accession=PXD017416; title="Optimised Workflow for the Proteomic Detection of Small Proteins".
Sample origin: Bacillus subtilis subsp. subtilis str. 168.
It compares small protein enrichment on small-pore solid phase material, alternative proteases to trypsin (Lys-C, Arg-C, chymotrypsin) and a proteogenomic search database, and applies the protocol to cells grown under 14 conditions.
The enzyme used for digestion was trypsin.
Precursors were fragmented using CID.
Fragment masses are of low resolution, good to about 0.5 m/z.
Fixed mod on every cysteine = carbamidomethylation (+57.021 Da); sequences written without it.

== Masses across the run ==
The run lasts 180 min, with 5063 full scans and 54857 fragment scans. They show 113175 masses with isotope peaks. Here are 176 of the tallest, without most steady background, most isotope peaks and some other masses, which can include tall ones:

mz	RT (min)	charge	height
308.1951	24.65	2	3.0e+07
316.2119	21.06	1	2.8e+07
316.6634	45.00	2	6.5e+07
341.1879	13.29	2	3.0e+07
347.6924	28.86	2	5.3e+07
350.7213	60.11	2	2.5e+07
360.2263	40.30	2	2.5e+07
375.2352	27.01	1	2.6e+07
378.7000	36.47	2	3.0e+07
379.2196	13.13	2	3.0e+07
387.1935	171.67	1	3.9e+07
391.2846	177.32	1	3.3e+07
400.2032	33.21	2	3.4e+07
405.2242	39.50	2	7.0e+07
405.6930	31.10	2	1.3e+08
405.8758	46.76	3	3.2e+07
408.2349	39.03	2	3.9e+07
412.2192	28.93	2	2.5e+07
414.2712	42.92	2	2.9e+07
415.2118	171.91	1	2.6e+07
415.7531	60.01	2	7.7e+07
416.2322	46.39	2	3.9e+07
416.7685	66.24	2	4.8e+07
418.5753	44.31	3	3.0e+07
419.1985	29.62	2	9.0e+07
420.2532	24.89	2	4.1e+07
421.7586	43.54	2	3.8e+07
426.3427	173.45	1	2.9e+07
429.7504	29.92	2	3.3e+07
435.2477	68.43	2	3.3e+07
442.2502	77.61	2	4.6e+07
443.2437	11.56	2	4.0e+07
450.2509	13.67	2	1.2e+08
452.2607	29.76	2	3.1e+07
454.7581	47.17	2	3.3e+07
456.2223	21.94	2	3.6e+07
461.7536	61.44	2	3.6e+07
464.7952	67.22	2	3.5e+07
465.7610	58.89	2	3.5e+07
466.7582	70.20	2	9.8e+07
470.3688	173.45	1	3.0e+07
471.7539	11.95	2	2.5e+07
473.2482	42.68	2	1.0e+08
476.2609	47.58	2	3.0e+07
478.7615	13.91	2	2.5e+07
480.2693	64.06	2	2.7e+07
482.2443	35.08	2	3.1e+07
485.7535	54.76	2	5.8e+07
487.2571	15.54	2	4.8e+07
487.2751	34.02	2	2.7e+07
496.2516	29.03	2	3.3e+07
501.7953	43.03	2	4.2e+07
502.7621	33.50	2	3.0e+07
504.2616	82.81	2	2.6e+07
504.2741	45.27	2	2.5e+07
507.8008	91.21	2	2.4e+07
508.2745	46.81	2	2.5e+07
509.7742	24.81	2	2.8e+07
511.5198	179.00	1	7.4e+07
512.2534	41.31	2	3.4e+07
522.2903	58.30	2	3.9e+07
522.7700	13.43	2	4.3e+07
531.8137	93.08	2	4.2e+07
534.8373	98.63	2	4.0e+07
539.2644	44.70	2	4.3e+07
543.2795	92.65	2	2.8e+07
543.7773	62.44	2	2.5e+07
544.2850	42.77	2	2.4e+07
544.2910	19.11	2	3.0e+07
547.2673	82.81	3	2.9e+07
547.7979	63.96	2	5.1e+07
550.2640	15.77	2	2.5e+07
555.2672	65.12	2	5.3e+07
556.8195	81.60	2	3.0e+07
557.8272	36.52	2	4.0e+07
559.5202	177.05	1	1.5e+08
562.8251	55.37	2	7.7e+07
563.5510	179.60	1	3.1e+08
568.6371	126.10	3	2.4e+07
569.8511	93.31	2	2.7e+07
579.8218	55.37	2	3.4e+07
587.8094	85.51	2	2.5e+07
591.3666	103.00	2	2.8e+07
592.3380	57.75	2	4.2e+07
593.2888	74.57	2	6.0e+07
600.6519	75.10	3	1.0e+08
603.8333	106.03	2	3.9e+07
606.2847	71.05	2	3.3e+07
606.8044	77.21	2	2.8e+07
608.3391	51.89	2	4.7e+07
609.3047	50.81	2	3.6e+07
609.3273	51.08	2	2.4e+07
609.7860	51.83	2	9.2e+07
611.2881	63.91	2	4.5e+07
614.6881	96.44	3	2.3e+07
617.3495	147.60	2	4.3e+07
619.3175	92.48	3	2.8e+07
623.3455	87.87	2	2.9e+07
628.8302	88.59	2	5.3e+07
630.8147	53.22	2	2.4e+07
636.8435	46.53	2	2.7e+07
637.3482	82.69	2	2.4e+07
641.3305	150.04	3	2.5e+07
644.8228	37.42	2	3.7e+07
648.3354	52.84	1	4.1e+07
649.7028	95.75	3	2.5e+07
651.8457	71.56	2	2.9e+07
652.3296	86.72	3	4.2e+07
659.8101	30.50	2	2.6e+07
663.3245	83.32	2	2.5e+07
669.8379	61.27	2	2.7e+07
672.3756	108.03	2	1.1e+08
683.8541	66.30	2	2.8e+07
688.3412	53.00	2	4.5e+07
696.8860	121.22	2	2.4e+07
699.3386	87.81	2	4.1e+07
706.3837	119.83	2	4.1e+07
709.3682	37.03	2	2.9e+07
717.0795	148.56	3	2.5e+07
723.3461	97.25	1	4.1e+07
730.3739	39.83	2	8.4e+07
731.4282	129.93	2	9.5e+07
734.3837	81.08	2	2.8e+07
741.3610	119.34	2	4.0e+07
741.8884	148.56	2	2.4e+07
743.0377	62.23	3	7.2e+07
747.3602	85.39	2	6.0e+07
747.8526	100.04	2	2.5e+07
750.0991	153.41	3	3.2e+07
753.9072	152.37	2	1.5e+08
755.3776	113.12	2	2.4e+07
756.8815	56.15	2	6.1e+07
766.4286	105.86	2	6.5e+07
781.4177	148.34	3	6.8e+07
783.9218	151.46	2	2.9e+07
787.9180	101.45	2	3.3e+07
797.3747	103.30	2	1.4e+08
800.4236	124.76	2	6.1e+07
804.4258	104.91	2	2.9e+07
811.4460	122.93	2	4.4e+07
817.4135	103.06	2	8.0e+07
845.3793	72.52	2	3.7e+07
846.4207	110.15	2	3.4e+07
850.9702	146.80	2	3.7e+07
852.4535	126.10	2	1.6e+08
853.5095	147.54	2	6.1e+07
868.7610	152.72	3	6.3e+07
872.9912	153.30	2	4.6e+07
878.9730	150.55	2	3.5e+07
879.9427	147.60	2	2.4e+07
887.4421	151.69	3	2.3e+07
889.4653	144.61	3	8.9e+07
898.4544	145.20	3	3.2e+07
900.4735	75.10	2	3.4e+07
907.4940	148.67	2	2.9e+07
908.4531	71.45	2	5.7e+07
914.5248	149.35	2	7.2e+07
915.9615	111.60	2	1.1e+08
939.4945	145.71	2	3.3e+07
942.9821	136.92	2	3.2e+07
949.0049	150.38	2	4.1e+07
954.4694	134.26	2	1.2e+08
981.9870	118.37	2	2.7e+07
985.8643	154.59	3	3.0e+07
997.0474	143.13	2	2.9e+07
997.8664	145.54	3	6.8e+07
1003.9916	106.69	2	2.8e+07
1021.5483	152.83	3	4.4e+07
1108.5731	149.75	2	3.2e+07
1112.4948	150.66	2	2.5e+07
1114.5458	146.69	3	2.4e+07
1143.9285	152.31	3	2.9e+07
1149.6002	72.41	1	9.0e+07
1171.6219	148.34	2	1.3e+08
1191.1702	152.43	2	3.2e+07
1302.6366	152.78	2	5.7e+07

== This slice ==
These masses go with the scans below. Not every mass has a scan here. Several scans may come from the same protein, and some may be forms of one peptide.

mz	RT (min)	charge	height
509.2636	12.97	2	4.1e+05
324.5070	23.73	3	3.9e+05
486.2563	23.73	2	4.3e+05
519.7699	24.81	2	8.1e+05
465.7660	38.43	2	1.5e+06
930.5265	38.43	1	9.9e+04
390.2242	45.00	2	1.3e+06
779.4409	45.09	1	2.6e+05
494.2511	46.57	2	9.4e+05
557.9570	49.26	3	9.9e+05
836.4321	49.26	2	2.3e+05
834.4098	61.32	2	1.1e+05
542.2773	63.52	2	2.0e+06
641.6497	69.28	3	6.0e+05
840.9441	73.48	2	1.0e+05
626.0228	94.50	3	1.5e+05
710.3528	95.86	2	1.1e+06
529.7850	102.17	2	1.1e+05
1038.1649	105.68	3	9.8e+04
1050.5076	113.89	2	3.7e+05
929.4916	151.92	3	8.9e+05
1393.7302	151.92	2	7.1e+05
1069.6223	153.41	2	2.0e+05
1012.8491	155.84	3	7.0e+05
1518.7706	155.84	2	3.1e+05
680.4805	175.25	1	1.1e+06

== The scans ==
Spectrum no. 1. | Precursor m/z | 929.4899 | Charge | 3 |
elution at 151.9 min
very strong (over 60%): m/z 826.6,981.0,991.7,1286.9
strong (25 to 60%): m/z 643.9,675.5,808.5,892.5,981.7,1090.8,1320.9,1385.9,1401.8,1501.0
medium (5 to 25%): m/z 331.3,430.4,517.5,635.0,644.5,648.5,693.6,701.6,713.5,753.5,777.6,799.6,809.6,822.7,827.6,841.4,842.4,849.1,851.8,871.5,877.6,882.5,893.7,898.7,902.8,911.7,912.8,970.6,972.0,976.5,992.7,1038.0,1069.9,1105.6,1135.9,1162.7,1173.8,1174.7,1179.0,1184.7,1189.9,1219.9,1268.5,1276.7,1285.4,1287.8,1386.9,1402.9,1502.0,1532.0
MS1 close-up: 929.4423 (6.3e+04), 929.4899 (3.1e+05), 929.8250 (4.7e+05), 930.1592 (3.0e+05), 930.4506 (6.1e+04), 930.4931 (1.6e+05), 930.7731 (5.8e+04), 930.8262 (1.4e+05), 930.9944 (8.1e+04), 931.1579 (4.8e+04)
Putative peptide: EIADGLNIPSYIVDPVVVDEMSVLAK (very high)
Fragment assignments:
m/z 331.3: y3+ +LAK
m/z 430.4: y4+ +V
m/z 517.5: y5+ +S
m/z 648.5: y6+ +M
m/z 777.6: y7+ +E
m/z 892.5: y8+ +D
m/z 991.7: y9+ +V
m/z 1090.8: y10+ +V
m/z 1189.9: y11+ +V
m/z 1401.8: y13+ +DP
m/z 701.6: y13++
m/z 981.0: y18++
m/z 1038.0: y19++ +I
m/z 713.5: b7+
m/z 826.6: b8+ +I
m/z 1173.8: b11+ +PSY
m/z 1385.9: b13+ +IV
m/z 693.6: b13++
m/z 799.6: b15++ +DP
m/z 849.1: b16++ +V
m/z 898.7: b17++ +V
m/z 1135.9: b21++
m/z 1285.4: b24++ +SVL
m/z 1320.9: b25++ +A
m/z 808.5: b8-H2O+
m/z 1219.9: b23-H2O++
m/z 643.9: y12++ or b12++
m/z 1286.9: y12+ or b12+
m/z 1501.0: y14+ or b14+
m/z 827.6: b8+ isotope
m/z 893.7: y8+ isotope
m/z 1174.7: b11+ isotope
m/z 1386.9: b13+ isotope
m/z 1402.9: y13+ isotope

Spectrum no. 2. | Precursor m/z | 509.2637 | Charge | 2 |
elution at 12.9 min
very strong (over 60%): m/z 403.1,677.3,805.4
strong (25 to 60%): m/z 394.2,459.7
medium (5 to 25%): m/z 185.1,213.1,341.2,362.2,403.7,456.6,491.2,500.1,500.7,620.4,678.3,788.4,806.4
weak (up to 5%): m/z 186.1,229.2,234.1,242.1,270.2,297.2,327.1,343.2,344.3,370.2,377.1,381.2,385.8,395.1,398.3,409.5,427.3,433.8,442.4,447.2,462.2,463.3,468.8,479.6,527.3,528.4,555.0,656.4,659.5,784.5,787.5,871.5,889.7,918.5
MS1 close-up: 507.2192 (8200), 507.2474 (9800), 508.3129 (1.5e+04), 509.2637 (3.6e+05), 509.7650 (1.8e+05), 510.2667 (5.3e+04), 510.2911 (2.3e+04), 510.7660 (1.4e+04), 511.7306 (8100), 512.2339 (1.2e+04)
Putative peptide: VLQGEEQSK (very high)
Fragment assignments:
m/z 234.1: y2+ +SK
m/z 362.2: y3+ +Q
m/z 491.2: y4+ +E
m/z 620.4: y5+ +E
m/z 677.3: y6+ +G
m/z 805.4: y7+ +Q
m/z 403.1: y7++
m/z 918.5: y8+ +L
m/z 459.7: y8++
m/z 213.1: b2+ +VL
m/z 341.2: b3+ +Q
m/z 527.3: b5+ +GE
m/z 656.4: b6+ +E
m/z 784.5: b7+ +Q
m/z 787.5: y7-H2O+
m/z 788.4: y7-NH3+
m/z 394.2: y7-H2O++
m/z 185.1: a2+
m/z 500.1: p-H2O++
m/z 528.4: b5+ isotope
m/z 678.3: y6+ isotope
m/z 806.4: y7+ isotope

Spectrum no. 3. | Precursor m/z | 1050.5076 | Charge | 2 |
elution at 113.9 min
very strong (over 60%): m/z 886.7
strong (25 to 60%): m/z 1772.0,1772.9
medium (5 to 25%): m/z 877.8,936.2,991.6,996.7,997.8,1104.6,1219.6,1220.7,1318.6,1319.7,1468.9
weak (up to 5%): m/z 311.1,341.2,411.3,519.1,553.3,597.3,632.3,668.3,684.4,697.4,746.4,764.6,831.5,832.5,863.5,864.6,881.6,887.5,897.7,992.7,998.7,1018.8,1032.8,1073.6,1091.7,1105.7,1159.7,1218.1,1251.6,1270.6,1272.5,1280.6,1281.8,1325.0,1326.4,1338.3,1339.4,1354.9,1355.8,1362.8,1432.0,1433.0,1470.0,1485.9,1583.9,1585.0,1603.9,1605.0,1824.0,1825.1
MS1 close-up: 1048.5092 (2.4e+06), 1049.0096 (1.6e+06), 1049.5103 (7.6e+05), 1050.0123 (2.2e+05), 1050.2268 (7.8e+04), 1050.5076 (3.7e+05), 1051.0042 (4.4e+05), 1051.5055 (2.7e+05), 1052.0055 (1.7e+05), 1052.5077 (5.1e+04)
Putative peptide: AGTVPAGDLVDLCFSGEYTK (high)
Fragment assignments:
m/z 411.3: y3+ +YTK
m/z 597.3: y5+ +GE
m/z 684.4: y6+ +S
m/z 831.5: y7+ +F
m/z 991.6: y8+ +C
m/z 1104.6: y9+ +L
m/z 1219.6: y10+ +D
m/z 1318.6: y11+ +V
m/z 1432.0: y12+ +L
m/z 1603.9: y14+ +GD
m/z 1772.0: y16+ +PA
m/z 886.7: y16++
m/z 936.2: y17++ +V
m/z 881.6: b10+
m/z 996.7: b11+ +D
m/z 764.6: b9-H2O+
m/z 863.5: b10-H2O+
m/z 1091.7: b12-H2O+
m/z 1485.9: b15-H2O+
m/z 832.5: y7+ isotope
m/z 864.6: b10-H2O+ isotope
m/z 992.7: y8+ isotope
m/z 1105.7: y9+ isotope
m/z 1220.7: y10+ isotope
m/z 1319.7: y11+ isotope
m/z 1433.0: y12+ isotope
m/z 1605.0: y14+ isotope
m/z 1772.9: y16+ isotope

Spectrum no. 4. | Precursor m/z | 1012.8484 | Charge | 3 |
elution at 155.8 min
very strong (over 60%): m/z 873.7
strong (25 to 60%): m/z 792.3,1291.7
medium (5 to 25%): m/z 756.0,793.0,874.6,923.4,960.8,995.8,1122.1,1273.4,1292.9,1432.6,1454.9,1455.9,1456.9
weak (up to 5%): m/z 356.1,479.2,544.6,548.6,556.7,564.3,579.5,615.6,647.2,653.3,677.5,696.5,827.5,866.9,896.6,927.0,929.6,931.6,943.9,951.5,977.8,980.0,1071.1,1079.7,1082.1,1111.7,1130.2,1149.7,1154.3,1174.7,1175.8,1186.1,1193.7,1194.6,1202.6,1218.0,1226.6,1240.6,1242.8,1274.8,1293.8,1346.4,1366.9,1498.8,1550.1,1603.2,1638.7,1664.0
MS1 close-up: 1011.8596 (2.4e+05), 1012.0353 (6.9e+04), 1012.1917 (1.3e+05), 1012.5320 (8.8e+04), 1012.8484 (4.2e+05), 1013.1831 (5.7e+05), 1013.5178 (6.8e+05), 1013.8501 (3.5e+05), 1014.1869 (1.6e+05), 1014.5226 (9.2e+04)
Putative peptide: SYIDWISDVLVYPGENELQSLAQGALR (high)
Fragment assignments:
m/z 544.6: y5+
m/z 615.6: y6+ +A
m/z 792.3: y15++
m/z 873.7: y16++ +Y
m/z 923.4: y17++ +V
m/z 1130.2: y21++
m/z 479.2: b4+
m/z 1079.7: b9+
m/z 1291.7: b11+ +LV
m/z 1454.9: b12+ +Y
m/z 1111.7: b19++
m/z 1174.7: b10-H2O+
m/z 1292.9: b11+ isotope
m/z 1455.9: b12+ isotope

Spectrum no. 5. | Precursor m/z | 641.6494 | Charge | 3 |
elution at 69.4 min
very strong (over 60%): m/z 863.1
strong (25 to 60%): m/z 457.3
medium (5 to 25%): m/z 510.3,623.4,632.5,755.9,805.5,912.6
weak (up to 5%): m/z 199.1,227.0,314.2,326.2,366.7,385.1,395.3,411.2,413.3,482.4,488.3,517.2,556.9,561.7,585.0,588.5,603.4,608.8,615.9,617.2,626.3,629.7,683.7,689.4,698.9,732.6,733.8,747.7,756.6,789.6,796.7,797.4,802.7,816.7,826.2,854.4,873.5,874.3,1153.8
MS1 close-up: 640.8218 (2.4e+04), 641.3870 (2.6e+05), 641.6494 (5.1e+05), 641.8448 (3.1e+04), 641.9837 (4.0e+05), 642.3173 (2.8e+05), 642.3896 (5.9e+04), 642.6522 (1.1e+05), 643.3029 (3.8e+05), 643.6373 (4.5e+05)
Putative peptide: VVDVNNGLHGEGPFSPER (very high)
Fragment assignments:
m/z 755.9: y14++
m/z 805.5: y15++ +V
m/z 863.1: y16++ +D
m/z 912.6: y17++ +V
m/z 199.1: b2+ +VV
m/z 314.2: b3+ +D
m/z 510.3: b5-NH3+
m/z 623.4: b6-H2O+

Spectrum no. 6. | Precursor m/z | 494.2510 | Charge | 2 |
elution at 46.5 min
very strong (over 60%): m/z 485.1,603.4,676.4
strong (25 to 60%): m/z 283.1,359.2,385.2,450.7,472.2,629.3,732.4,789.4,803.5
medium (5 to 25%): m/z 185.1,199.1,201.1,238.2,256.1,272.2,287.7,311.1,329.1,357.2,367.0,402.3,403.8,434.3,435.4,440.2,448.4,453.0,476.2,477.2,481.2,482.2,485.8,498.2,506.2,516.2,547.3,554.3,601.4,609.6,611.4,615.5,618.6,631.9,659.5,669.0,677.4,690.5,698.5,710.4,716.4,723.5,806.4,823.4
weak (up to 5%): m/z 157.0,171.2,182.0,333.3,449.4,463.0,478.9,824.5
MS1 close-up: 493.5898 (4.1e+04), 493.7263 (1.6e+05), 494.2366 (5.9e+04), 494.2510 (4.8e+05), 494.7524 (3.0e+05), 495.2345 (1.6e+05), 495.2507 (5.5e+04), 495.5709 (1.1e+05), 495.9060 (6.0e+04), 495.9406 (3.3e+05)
Putative peptide: SPAEMLSPR (very high)
Fragment assignments:
m/z 272.2: y2+ +PR
m/z 359.2: y3+ +S
m/z 472.2: y4+ +L
m/z 603.4: y5+ +M
m/z 732.4: y6+ +E
m/z 803.5: y7+ +A
m/z 402.3: y7++
m/z 450.7: y8++ +P
m/z 185.1: b2+ +SP
m/z 256.1: b3+ +A
m/z 385.2: b4+ +E
m/z 516.2: b5+ +M
m/z 629.3: b6+ +L
m/z 716.4: b7+ +S
m/z 238.2: b3-H2O+
m/z 498.2: b5-H2O+
m/z 611.4: b6-H2O+
m/z 698.5: b7-H2O+
m/z 357.2: a4+
m/z 485.1: p-H2O++

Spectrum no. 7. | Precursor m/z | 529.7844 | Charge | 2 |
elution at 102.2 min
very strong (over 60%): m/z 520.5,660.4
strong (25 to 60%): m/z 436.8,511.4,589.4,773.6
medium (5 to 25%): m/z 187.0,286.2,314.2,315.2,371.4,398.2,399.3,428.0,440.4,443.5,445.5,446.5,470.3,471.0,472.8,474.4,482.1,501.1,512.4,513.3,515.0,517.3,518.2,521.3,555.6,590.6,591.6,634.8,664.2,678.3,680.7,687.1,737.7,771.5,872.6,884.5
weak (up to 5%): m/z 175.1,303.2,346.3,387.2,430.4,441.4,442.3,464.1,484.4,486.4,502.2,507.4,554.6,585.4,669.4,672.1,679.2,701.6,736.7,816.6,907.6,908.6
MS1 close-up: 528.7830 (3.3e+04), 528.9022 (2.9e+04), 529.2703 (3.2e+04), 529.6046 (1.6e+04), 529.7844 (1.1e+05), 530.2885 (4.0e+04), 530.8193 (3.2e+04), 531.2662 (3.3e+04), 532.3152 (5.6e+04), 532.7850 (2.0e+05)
Putative peptide: GEVLADWLR (very high)
Fragment assignments:
m/z 175.1: y1+ +R
m/z 474.4: y3+ +WL
m/z 589.4: y4+ +D
m/z 660.4: y5+ +A
m/z 773.6: y6+ +L
m/z 872.6: y7+ +V
m/z 436.8: y7++
m/z 187.0: b2+ +GE
m/z 286.2: b3+ +V
m/z 399.3: b4+ +L
m/z 470.3: b5+ +A
m/z 585.4: b6+ +D
m/z 771.5: b7+ +W
m/z 884.5: b8+ +L
m/z 520.5: p-H2O++

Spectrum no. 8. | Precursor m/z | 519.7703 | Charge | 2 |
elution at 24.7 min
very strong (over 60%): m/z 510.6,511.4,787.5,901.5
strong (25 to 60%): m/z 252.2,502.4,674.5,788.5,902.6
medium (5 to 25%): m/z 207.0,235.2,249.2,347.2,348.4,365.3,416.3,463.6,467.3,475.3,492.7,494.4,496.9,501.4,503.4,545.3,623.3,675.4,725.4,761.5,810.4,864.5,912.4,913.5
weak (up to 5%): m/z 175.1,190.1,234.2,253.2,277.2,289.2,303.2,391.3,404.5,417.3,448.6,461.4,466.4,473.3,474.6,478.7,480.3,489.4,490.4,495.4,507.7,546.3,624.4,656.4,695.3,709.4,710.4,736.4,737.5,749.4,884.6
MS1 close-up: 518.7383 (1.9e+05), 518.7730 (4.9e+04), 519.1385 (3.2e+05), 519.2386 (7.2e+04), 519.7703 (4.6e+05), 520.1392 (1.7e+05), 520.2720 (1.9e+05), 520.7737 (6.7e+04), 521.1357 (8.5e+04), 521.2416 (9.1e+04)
Putative peptide: HNIEELQR (very high)
Fragment assignments:
m/z 175.1: y1+ +R
m/z 303.2: y2+ +Q
m/z 416.3: y3+ +L
m/z 545.3: y4+ +E
m/z 674.5: y5+ +E
m/z 787.5: y6+ +I
m/z 901.5: y7+ +N
m/z 252.2: b2+ +HN
m/z 365.3: b3+ +I
m/z 494.4: b4+ +E
m/z 623.3: b5+ +E
m/z 736.4: b6+ +L
m/z 864.5: b7+ +Q
m/z 656.4: y5-H2O+
m/z 884.6: y7-NH3+
m/z 234.2: b2-H2O+
m/z 235.2: b2-NH3+
m/z 347.2: b3-H2O+
m/z 510.6: p-H2O++
m/z 417.3: y3+ isotope
m/z 546.3: y4+ isotope
m/z 624.4: b5+ isotope
m/z 675.4: y5+ isotope
m/z 788.5: y6+ isotope
m/z 902.6: y7+ isotope

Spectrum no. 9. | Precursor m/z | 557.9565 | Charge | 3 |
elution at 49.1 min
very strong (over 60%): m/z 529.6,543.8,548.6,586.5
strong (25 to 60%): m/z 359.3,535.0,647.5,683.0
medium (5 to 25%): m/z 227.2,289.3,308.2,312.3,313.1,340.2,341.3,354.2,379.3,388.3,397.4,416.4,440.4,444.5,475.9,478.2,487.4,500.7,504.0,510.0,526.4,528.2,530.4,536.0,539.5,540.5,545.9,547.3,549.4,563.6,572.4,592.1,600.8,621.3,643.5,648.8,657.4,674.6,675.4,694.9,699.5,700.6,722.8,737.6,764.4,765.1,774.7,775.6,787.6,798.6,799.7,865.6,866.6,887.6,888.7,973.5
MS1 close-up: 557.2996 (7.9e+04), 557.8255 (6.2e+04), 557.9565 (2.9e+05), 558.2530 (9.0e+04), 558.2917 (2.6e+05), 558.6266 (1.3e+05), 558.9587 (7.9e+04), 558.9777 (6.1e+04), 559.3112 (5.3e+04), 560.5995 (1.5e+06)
Putative peptide: SGYAGQHASNLGGIIAR (very high)
Fragment assignments:
m/z 359.3: y3+ +IAR
m/z 529.6: y5+ +GI
m/z 586.5: y6+ +G
m/z 699.5: y7+ +L
m/z 647.5: y13++
m/z 683.0: y14++ +A
m/z 764.4: y15++ +Y
m/z 308.2: b3+ +SGY
m/z 379.3: b4+ +A
m/z 973.5: b10+
m/z 487.4: b10++
m/z 543.8: b11++ +L
m/z 572.4: b12++ +G
m/z 600.8: b13++ +G
m/z 657.4: b14++ +I
m/z 547.3: b6-NH3+
m/z 535.0: b11-H2O++
m/z 563.6: b12-H2O++
m/z 592.1: b13-H2O++

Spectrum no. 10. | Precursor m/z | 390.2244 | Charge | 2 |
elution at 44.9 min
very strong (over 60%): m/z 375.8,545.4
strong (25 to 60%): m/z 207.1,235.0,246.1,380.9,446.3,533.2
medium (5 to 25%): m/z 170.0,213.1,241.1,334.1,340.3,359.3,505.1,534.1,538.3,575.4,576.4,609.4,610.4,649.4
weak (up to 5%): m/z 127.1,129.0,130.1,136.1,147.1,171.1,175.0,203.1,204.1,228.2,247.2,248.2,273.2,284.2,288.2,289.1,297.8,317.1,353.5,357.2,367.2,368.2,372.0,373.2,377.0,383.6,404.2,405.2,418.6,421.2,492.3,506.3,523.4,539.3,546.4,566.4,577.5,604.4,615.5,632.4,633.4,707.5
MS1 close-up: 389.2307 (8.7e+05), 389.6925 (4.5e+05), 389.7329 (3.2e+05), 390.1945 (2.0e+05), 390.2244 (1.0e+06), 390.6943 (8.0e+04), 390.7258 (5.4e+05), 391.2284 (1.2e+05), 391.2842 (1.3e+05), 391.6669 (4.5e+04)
Putative peptide: SFVSAIR (very high)
Fragment assignments:
m/z 175.0: y1+ +R
m/z 288.2: y2+ +I
m/z 359.3: y3+ +A
m/z 446.3: y4+ +S
m/z 545.4: y5+ +V
m/z 235.0: b2+ +SF
m/z 334.1: b3+ +V
m/z 421.2: b4+ +S
m/z 492.3: b5+ +A
m/z 207.1: a2+
m/z 380.9: p-H2O++
m/z 546.4: y5+ isotope

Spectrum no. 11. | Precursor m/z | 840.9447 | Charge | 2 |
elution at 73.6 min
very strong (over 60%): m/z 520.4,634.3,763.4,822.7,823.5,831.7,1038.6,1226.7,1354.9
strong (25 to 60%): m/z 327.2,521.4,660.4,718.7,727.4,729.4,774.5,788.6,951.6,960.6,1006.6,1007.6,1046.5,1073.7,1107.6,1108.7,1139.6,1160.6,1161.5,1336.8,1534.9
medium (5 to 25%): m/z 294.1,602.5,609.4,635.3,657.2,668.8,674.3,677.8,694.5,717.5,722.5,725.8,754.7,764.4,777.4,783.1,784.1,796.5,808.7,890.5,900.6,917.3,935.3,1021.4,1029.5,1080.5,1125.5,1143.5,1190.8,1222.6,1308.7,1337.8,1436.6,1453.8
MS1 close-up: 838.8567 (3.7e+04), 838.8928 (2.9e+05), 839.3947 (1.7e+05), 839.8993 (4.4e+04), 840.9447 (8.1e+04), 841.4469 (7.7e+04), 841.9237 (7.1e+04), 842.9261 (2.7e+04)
Putative peptide: NLVQSTSYQTGELIK (very high)
Fragment assignments:
m/z 660.4: y6+
m/z 788.6: y7+ +Q
m/z 951.6: y8+ +Y
m/z 1038.6: y9+ +S
m/z 1139.6: y10+ +T
m/z 1226.7: y11+ +S
m/z 1354.9: y12+ +Q
m/z 1453.8: y13+ +V
m/z 727.4: y13++
m/z 327.2: b3+ +NLV
m/z 1308.7: b12+
m/z 1534.9: b14+ +LI
m/z 1336.8: y12-H2O+
m/z 831.7: p-H2O++

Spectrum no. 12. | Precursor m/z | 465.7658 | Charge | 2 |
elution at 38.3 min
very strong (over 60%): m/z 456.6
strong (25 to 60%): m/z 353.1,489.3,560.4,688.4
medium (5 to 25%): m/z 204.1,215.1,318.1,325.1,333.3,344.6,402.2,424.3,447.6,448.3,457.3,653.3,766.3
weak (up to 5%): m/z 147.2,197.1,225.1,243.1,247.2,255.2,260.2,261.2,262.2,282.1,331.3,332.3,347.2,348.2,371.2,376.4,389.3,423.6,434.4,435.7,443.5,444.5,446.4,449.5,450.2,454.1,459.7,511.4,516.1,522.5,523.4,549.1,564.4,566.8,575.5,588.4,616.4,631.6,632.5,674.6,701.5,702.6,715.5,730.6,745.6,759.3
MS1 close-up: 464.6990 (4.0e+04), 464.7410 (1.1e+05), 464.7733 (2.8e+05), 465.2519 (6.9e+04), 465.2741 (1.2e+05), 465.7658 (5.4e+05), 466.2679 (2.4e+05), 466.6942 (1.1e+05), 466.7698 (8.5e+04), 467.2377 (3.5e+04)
Putative peptide: EIGAASAALK (very high)
Fragment assignments:
m/z 147.2: y1+ +K
m/z 260.2: y2+ +L
m/z 331.3: y3+ +A
m/z 402.2: y4+ +A
m/z 489.3: y5+ +S
m/z 560.4: y6+ +A
m/z 688.4: y8+ +GA
m/z 344.6: y8++
m/z 371.2: b4+
m/z 225.1: b2-H2O+
m/z 282.1: b3-H2O+
m/z 353.1: b4-H2O+
m/z 424.3: b5-H2O+
m/z 653.3: b8-H2O+
m/z 766.3: b9-H2O+
m/z 215.1: a2+
m/z 456.6: p-H2O++

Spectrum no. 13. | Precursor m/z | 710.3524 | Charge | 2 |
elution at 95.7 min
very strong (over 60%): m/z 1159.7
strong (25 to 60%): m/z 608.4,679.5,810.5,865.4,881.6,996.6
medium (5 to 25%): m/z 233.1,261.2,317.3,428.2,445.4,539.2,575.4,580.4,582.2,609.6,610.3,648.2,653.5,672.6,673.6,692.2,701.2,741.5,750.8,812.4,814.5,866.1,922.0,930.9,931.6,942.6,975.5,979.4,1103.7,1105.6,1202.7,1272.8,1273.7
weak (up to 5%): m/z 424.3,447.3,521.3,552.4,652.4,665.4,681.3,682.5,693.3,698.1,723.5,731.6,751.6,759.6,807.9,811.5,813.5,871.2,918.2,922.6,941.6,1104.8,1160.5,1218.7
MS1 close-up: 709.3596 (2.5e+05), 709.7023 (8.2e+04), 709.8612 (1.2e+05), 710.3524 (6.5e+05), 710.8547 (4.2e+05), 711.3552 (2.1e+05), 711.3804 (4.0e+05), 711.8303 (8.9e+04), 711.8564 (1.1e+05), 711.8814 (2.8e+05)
Putative peptide: FIYDAMAYQVAK (very high)
Fragment assignments:
m/z 317.3: y3+ +VAK
m/z 445.4: y4+ +Q
m/z 608.4: y5+ +Y
m/z 679.5: y6+ +A
m/z 810.5: y7+ +M
m/z 881.6: y8+ +A
m/z 996.6: y9+ +D
m/z 1159.7: y10+ +Y
m/z 580.4: y10++
m/z 1272.8: y11+ +I
m/z 261.2: b2+ +FI
m/z 424.3: b3+ +Y
m/z 539.2: b4+ +D
m/z 610.3: b5+ +A
m/z 741.5: b6+ +M
m/z 812.4: b7+ +A
m/z 975.5: b8+ +Y
m/z 1103.7: b9+ +Q
m/z 1202.7: b10+ +V
m/z 1273.7: b11+ +A
m/z 521.3: b4-H2O+
m/z 723.5: b6-H2O+
m/z 233.1: a2+
m/z 609.6: y5+ isotope
m/z 811.5: y7+ isotope
m/z 813.5: b7+ isotope
m/z 1104.8: b9+ isotope
m/z 1160.5: y10+ isotope

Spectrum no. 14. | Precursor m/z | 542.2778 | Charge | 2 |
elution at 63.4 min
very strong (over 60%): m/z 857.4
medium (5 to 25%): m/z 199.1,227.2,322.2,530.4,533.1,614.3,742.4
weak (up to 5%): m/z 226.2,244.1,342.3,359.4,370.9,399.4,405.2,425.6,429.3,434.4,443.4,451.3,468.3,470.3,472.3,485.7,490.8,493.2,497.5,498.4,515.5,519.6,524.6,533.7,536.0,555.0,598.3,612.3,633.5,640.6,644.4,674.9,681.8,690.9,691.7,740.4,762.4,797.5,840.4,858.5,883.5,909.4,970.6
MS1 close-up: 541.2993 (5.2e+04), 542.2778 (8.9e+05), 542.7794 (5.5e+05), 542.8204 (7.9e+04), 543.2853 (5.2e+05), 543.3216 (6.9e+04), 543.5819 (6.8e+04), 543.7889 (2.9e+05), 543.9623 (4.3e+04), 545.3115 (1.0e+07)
Putative peptide: IIDQYEFR (very high)
Fragment assignments:
m/z 322.2: y2+ +FR
m/z 451.3: y3+ +E
m/z 614.3: y4+ +Y
m/z 742.4: y5+ +Q
m/z 857.4: y6+ +D
m/z 429.3: y6++
m/z 970.6: y7+ +I
m/z 485.7: y7++
m/z 227.2: b2+ +II
m/z 342.3: b3+ +D
m/z 470.3: b4+ +Q
m/z 762.4: b6+ +YE
m/z 909.4: b7+ +F
m/z 840.4: y6-NH3+
m/z 199.1: a2+
m/z 533.1: p-H2O++
m/z 858.5: y6+ isotope

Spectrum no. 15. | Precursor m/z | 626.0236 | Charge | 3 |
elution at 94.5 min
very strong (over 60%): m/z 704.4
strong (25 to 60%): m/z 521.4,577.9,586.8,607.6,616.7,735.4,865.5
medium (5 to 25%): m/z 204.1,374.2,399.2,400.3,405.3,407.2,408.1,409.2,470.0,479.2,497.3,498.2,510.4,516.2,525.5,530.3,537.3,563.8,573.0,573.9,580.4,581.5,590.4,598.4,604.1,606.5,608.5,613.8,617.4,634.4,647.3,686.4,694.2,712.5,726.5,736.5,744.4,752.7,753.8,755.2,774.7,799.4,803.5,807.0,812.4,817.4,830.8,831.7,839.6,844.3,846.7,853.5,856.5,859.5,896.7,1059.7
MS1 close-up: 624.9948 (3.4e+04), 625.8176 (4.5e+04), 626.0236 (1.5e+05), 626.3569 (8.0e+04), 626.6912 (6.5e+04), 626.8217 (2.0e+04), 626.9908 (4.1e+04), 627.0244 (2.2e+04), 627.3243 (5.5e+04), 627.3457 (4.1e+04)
Putative peptide: KLVGTGGLLGYLGTNDAVK (high)
Fragment assignments:
m/z 647.3: y6+
m/z 704.4: y7+ +G
m/z 817.4: y8+ +L
m/z 726.5: b8+
m/z 839.6: b9+ +L
m/z 896.7: b10+ +G
m/z 1059.7: b11+ +Y
m/z 530.3: b11++
m/z 586.8: b12++ +L
m/z 686.4: y7-H2O+
m/z 799.4: y8-H2O+
m/z 510.4: y10-H2O++
m/z 521.4: b11-H2O++
m/z 577.9: b12-H2O++
m/z 606.5: b13-H2O++
m/z 807.0: b17-H2O++
m/z 856.5: b18-H2O++
m/z 865.5: b18++ or y18-H2O++

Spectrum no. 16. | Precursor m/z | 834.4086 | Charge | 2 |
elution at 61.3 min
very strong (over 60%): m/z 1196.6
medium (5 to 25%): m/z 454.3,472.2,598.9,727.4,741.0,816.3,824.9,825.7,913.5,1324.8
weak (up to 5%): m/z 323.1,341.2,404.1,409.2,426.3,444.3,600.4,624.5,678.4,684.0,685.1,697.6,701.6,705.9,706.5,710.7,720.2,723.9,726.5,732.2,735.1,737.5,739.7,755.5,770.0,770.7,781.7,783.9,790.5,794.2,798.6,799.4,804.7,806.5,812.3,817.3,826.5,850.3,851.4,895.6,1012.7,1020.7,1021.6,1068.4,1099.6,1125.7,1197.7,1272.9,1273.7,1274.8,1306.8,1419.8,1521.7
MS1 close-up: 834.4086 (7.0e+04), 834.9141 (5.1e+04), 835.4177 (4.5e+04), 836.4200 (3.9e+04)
Putative peptide: TLEGAPSVSSDGYTGVK (very high)
Fragment assignments:
m/z 624.5: y6+
m/z 913.5: y9+ +SSD
m/z 1012.7: y10+ +V
m/z 1099.6: y11+ +S
m/z 1196.6: y12+ +P
m/z 598.9: y12++
m/z 1324.8: y14+ +GA
m/z 727.4: y15++ +E
m/z 783.9: y16++ +L
m/z 472.2: b5+
m/z 755.5: b8+ +PSV
m/z 1521.7: b16+
m/z 1306.8: y14-H2O+
m/z 454.3: b5-H2O+
m/z 737.5: b8-H2O+
m/z 444.3: a5+
m/z 1197.7: y12+ isotope

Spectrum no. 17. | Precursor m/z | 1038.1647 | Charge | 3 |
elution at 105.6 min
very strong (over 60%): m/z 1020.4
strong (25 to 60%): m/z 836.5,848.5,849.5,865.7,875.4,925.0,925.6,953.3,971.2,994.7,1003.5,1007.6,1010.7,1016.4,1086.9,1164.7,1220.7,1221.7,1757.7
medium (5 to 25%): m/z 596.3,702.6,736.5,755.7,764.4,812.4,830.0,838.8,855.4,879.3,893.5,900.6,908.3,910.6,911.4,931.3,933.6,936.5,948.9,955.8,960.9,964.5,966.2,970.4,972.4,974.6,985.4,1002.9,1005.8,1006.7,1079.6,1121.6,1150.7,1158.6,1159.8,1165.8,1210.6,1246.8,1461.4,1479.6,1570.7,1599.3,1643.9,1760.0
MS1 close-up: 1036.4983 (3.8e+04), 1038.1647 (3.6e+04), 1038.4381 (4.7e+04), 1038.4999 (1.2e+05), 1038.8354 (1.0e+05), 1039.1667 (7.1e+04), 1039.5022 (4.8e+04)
Putative peptide: no reliable match

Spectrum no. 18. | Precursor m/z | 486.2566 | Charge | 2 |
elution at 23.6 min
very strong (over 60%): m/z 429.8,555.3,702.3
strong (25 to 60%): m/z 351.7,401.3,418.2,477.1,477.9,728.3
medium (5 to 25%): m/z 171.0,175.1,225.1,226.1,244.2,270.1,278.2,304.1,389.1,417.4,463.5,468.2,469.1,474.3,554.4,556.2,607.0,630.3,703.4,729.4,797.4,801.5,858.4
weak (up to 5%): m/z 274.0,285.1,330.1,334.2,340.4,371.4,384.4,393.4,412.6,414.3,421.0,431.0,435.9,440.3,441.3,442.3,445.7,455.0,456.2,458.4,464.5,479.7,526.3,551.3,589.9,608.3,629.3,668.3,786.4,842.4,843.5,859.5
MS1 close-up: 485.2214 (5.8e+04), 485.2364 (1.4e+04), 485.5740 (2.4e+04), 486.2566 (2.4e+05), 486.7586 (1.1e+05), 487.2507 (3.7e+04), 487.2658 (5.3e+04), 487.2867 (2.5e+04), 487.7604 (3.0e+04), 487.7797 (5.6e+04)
Putative peptide: IGVFHNER (very high)
Fragment assignments:
m/z 175.1: y1+ +R
m/z 304.1: y2+ +E
m/z 418.2: y3+ +N
m/z 555.3: y4+ +H
m/z 278.2: y4++
m/z 702.3: y5+ +F
m/z 351.7: y5++
m/z 401.3: y6++ +V
m/z 858.4: y7+ +G
m/z 429.8: y7++
m/z 270.1: b3+ +IGV
m/z 554.4: b5+ +FH
m/z 668.3: b6+ +N
m/z 797.4: b7+ +E
m/z 526.3: a5+
m/z 477.1: p-H2O++
m/z 556.2: y4+ isotope
m/z 703.4: y5+ isotope
m/z 859.5: y7+ isotope

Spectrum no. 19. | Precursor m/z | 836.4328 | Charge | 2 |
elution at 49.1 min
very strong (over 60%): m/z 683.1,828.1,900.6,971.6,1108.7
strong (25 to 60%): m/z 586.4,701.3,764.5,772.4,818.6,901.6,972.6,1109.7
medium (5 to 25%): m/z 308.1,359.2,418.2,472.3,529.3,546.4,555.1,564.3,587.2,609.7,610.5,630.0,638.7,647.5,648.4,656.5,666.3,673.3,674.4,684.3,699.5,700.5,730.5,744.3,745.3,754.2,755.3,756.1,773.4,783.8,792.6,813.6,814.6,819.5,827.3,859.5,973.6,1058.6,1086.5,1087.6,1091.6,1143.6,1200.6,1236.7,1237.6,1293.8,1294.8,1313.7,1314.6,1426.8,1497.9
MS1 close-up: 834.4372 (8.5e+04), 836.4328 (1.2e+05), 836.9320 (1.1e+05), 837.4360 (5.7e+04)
The same neutral mass as scan 9, at another charge and at about the same time. Shared peaks include scan 9's b3+, y3+, y5+, y6+, y7+, y13++, y14++ and y15++.
Putative peptide: SGYAGQHASNLGGIIAR (very high)
Fragment assignments:
m/z 359.2: y3+ +IAR
m/z 472.3: y4+ +I
m/z 529.3: y5+ +G
m/z 586.4: y6+ +G
m/z 699.5: y7+ +L
m/z 813.6: y8+ +N
m/z 900.6: y9+ +S
m/z 971.6: y10+ +A
m/z 1108.7: y11+ +H
m/z 555.1: y11++
m/z 1236.7: y12+ +Q
m/z 1293.8: y13+ +G
m/z 647.5: y13++
m/z 683.1: y14++ +A
m/z 764.5: y15++ +Y
m/z 308.1: b3+ +SGY
m/z 564.3: b6+ +AGQ
m/z 701.3: b7+ +H
m/z 772.4: b8+ +A
m/z 859.5: b9+ +S
m/z 1086.5: b11+ +NL
m/z 1143.6: b12+ +G
m/z 1200.6: b13+ +G
m/z 1313.7: b14+ +I
m/z 1426.8: b15+ +I
m/z 1497.9: b16+ +A
m/z 1091.6: y11-NH3+
m/z 418.2: b5-H2O+
m/z 546.4: b6-H2O+
m/z 673.3: a7+
m/z 1058.6: a11+
m/z 827.3: p-H2O++
m/z 587.2: y6+ isotope
m/z 700.5: y7+ isotope
m/z 773.4: b8+ isotope
m/z 814.6: y8+ isotope
m/z 901.6: y9+ isotope
m/z 972.6: y10+ isotope
m/z 1087.6: b11+ isotope
m/z 1109.7: y11+ isotope
m/z 1237.6: y12+ isotope
m/z 1294.8: y13+ isotope
m/z 1314.6: b14+ isotope

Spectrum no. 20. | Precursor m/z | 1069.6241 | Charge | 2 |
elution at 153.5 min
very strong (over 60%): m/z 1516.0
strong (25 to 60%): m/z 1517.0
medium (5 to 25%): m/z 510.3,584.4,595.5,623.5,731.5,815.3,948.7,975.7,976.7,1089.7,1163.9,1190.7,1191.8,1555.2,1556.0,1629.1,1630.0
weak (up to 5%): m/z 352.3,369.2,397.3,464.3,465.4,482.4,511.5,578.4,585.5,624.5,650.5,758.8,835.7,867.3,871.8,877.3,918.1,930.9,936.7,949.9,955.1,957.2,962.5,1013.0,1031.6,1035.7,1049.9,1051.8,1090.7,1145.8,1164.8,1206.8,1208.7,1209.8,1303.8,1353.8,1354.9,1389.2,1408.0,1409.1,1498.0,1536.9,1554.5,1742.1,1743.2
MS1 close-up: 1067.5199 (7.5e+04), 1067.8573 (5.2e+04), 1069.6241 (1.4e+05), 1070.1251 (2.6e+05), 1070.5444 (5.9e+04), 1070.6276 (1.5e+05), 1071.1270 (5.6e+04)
Putative peptide: LIGLLLPDITNPFFPQLAR (very high)
Fragment assignments:
m/z 584.4: y5+
m/z 731.5: y6+ +F
m/z 975.7: y8+ +PF
m/z 1089.7: y9+ +N
m/z 1190.7: y10+ +T
m/z 1303.8: y11+ +I
m/z 1516.0: y13+ +PD
m/z 1629.1: y14+ +L
m/z 815.3: y14++
m/z 1742.1: y15+ +L
m/z 871.8: y15++
m/z 397.3: b4+
m/z 510.3: b5+ +L
m/z 623.5: b6+ +L
m/z 835.7: b8+ +PD
m/z 948.7: b9+ +I
m/z 1049.9: b10+ +T
m/z 1163.9: b11+ +N
m/z 1408.0: b13+ +PF
m/z 1555.2: b14+ +F
m/z 1498.0: y13-H2O+
m/z 1145.8: b11-H2O+
m/z 1536.9: b14-H2O+
m/z 482.4: a5+
m/z 595.5: a6+
m/z 511.5: b5+ isotope
m/z 585.5: y5+ isotope
m/z 624.5: b6+ isotope
m/z 949.9: b9+ isotope
m/z 976.7: y8+ isotope
m/z 1090.7: y9+ isotope
m/z 1164.8: b11+ isotope
m/z 1191.8: y10+ isotope
m/z 1409.1: b13+ isotope
m/z 1517.0: y13+ isotope
m/z 1556.0: b14+ isotope
m/z 1630.0: y14+ isotope
m/z 1743.2: y15+ isotope

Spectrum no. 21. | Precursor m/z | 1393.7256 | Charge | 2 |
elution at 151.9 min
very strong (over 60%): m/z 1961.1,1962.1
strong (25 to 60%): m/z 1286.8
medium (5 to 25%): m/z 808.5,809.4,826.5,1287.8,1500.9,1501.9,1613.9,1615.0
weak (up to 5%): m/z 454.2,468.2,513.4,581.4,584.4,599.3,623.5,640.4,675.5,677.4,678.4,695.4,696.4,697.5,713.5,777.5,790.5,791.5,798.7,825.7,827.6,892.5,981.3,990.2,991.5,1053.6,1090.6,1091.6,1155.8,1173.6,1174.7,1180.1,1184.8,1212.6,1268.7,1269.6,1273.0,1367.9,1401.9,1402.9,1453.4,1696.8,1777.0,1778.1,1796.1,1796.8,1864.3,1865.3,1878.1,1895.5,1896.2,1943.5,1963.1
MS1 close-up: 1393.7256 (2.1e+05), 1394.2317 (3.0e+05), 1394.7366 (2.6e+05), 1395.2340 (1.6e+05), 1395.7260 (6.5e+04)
Same neutral mass as scan 1, at another charge and at about the same time. Shared peaks include scan 1's b8+, b11+, y7+, y8+, y9+, y10+, y13+ and y18++.
Putative peptide: EIADGLNIPSYIVDPVVVDEMSVLAK (very high)
Fragment assignments:
m/z 777.5: y7+
m/z 892.5: y8+ +D
m/z 991.5: y9+ +V
m/z 1090.6: y10+ +V
m/z 1401.9: y13+ +DPV
m/z 1613.9: y15+ +IV
m/z 1777.0: y16+ +Y
m/z 1961.1: y18+ +PS
m/z 981.3: y18++
m/z 713.5: b7+
m/z 826.5: b8+ +I
m/z 1173.6: b11+ +PSY
m/z 1796.1: b17+
m/z 581.4: b6-H2O+
m/z 808.5: b8-H2O+
m/z 809.4: b8-NH3+
m/z 1286.8: y12+ or b12+
m/z 1500.9: y14+ or b14+
m/z 827.6: b8+ isotope
m/z 1091.6: y10+ isotope
m/z 1174.7: b11+ isotope
m/z 1402.9: y13+ isotope
m/z 1615.0: y15+ isotope
m/z 1962.1: y18+ isotope

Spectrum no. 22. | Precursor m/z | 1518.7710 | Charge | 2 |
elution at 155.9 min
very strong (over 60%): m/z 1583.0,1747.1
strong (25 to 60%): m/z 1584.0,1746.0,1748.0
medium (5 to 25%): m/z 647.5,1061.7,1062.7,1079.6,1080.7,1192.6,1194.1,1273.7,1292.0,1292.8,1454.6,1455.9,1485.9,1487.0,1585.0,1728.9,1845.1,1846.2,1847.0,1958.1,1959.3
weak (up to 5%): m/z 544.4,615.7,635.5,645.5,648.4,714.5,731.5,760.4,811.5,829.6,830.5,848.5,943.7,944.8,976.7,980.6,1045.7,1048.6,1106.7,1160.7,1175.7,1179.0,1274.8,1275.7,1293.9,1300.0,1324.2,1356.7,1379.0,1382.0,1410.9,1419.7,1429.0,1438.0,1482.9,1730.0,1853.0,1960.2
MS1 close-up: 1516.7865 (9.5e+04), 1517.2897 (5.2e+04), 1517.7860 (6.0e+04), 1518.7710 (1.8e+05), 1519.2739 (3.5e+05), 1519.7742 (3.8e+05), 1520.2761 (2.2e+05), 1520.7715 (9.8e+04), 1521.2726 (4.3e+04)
Same neutral mass as scan 4, at another charge and at about the same time. The peaks in common include that scan's b9+, b11+ and y5+.
Putative peptide: SYIDWISDVLVYPGENELQSLAQGALR (high)
Fragment assignments:
m/z 544.4: y5+
m/z 943.7: y9+
m/z 1485.9: y14+
m/z 1583.0: y15+ +P
m/z 1746.0: y16+ +Y
m/z 1845.1: y17+ +V
m/z 1958.1: y18+ +L
m/z 980.6: b8+
m/z 1079.6: b9+ +V
m/z 1192.6: b10+ +L
m/z 1292.0: b11+ +V
m/z 1410.9: y13-H2O+
m/z 1728.9: y16-NH3+
m/z 647.5: b5-H2O+
m/z 760.4: b6-H2O+
m/z 848.5: b7-NH3+
m/z 1061.7: b9-H2O+
m/z 1175.7: b10-NH3+
m/z 1273.7: b11-H2O+
m/z 648.4: b5-H2O+ isotope
m/z 1080.7: b9+ isotope
m/z 1292.8: b11+ isotope
m/z 1487.0: y14+ isotope
m/z 1584.0: y15+ isotope
m/z 1730.0: y16-NH3+ isotope
m/z 1846.2: y17+ isotope

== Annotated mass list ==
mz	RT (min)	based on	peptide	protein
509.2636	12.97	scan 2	VLQGEEQSK	buk
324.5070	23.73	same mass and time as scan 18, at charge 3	IGVFHNER	buk
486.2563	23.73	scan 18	IGVFHNER	buk
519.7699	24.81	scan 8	HNIEELQR	buk
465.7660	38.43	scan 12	EIGAASAALK	buk
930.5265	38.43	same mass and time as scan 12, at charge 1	EIGAASAALK	buk
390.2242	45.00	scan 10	SFVSAIR	buk
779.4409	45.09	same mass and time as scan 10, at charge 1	SFVSAIR	buk
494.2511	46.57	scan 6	SPAEMLSPR	yqkB
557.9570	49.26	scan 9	SGYAGQHASNLGGIIAR	buk
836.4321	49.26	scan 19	SGYAGQHASNLGGIIAR	buk
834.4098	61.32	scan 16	TLEGAPSVSSDGYTGVK	rbsR
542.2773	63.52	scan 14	IIDQYEFR	buk
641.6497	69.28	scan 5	VVDVNNGLHGEGPFSPER	buk
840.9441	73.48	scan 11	NLVQSTSYQTGELIK	yycH
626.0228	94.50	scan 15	KLVGTGGLLGYLGTNDAVK	buk
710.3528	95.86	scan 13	FIYDAMAYQVAK	buk
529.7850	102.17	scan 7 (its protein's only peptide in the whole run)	GEVLADWLR	egsA (rests on one peptide)
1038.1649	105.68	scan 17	no label	-
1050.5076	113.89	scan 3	AGTVPAGDLVDLCFSGEYTK	buk
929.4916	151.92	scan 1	EIADGLNIPSYIVDPVVVDEMSVLAK	buk
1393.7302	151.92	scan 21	EIADGLNIPSYIVDPVVVDEMSVLAK	buk
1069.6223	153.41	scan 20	LIGLLLPDITNPFFPQLAR	rbsR
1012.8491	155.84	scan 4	SYIDWISDVLVYPGENELQSLAQGALR	buk
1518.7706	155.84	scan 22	SYIDWISDVLVYPGENELQSLAQGALR	buk
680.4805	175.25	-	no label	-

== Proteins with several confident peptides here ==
- Scans 1, 2, 3, 4, 5, 8, 9, 10, 12, 13, 14, 15, 18, 19, 21 and 22: 13 peptides of Probable butyrate kinase (buk, P54532). These scans cover residues 22-29, 38-45, 49-56, 104-146, 203-240, 246-264, 278-299 and 316-358 of its 363 residues.
- Scans 16 and 20: 2 peptides of Ribose operon repressor (rbsR, P36944). These scans cover residues 61-79 and 144-160 of its 326 residues.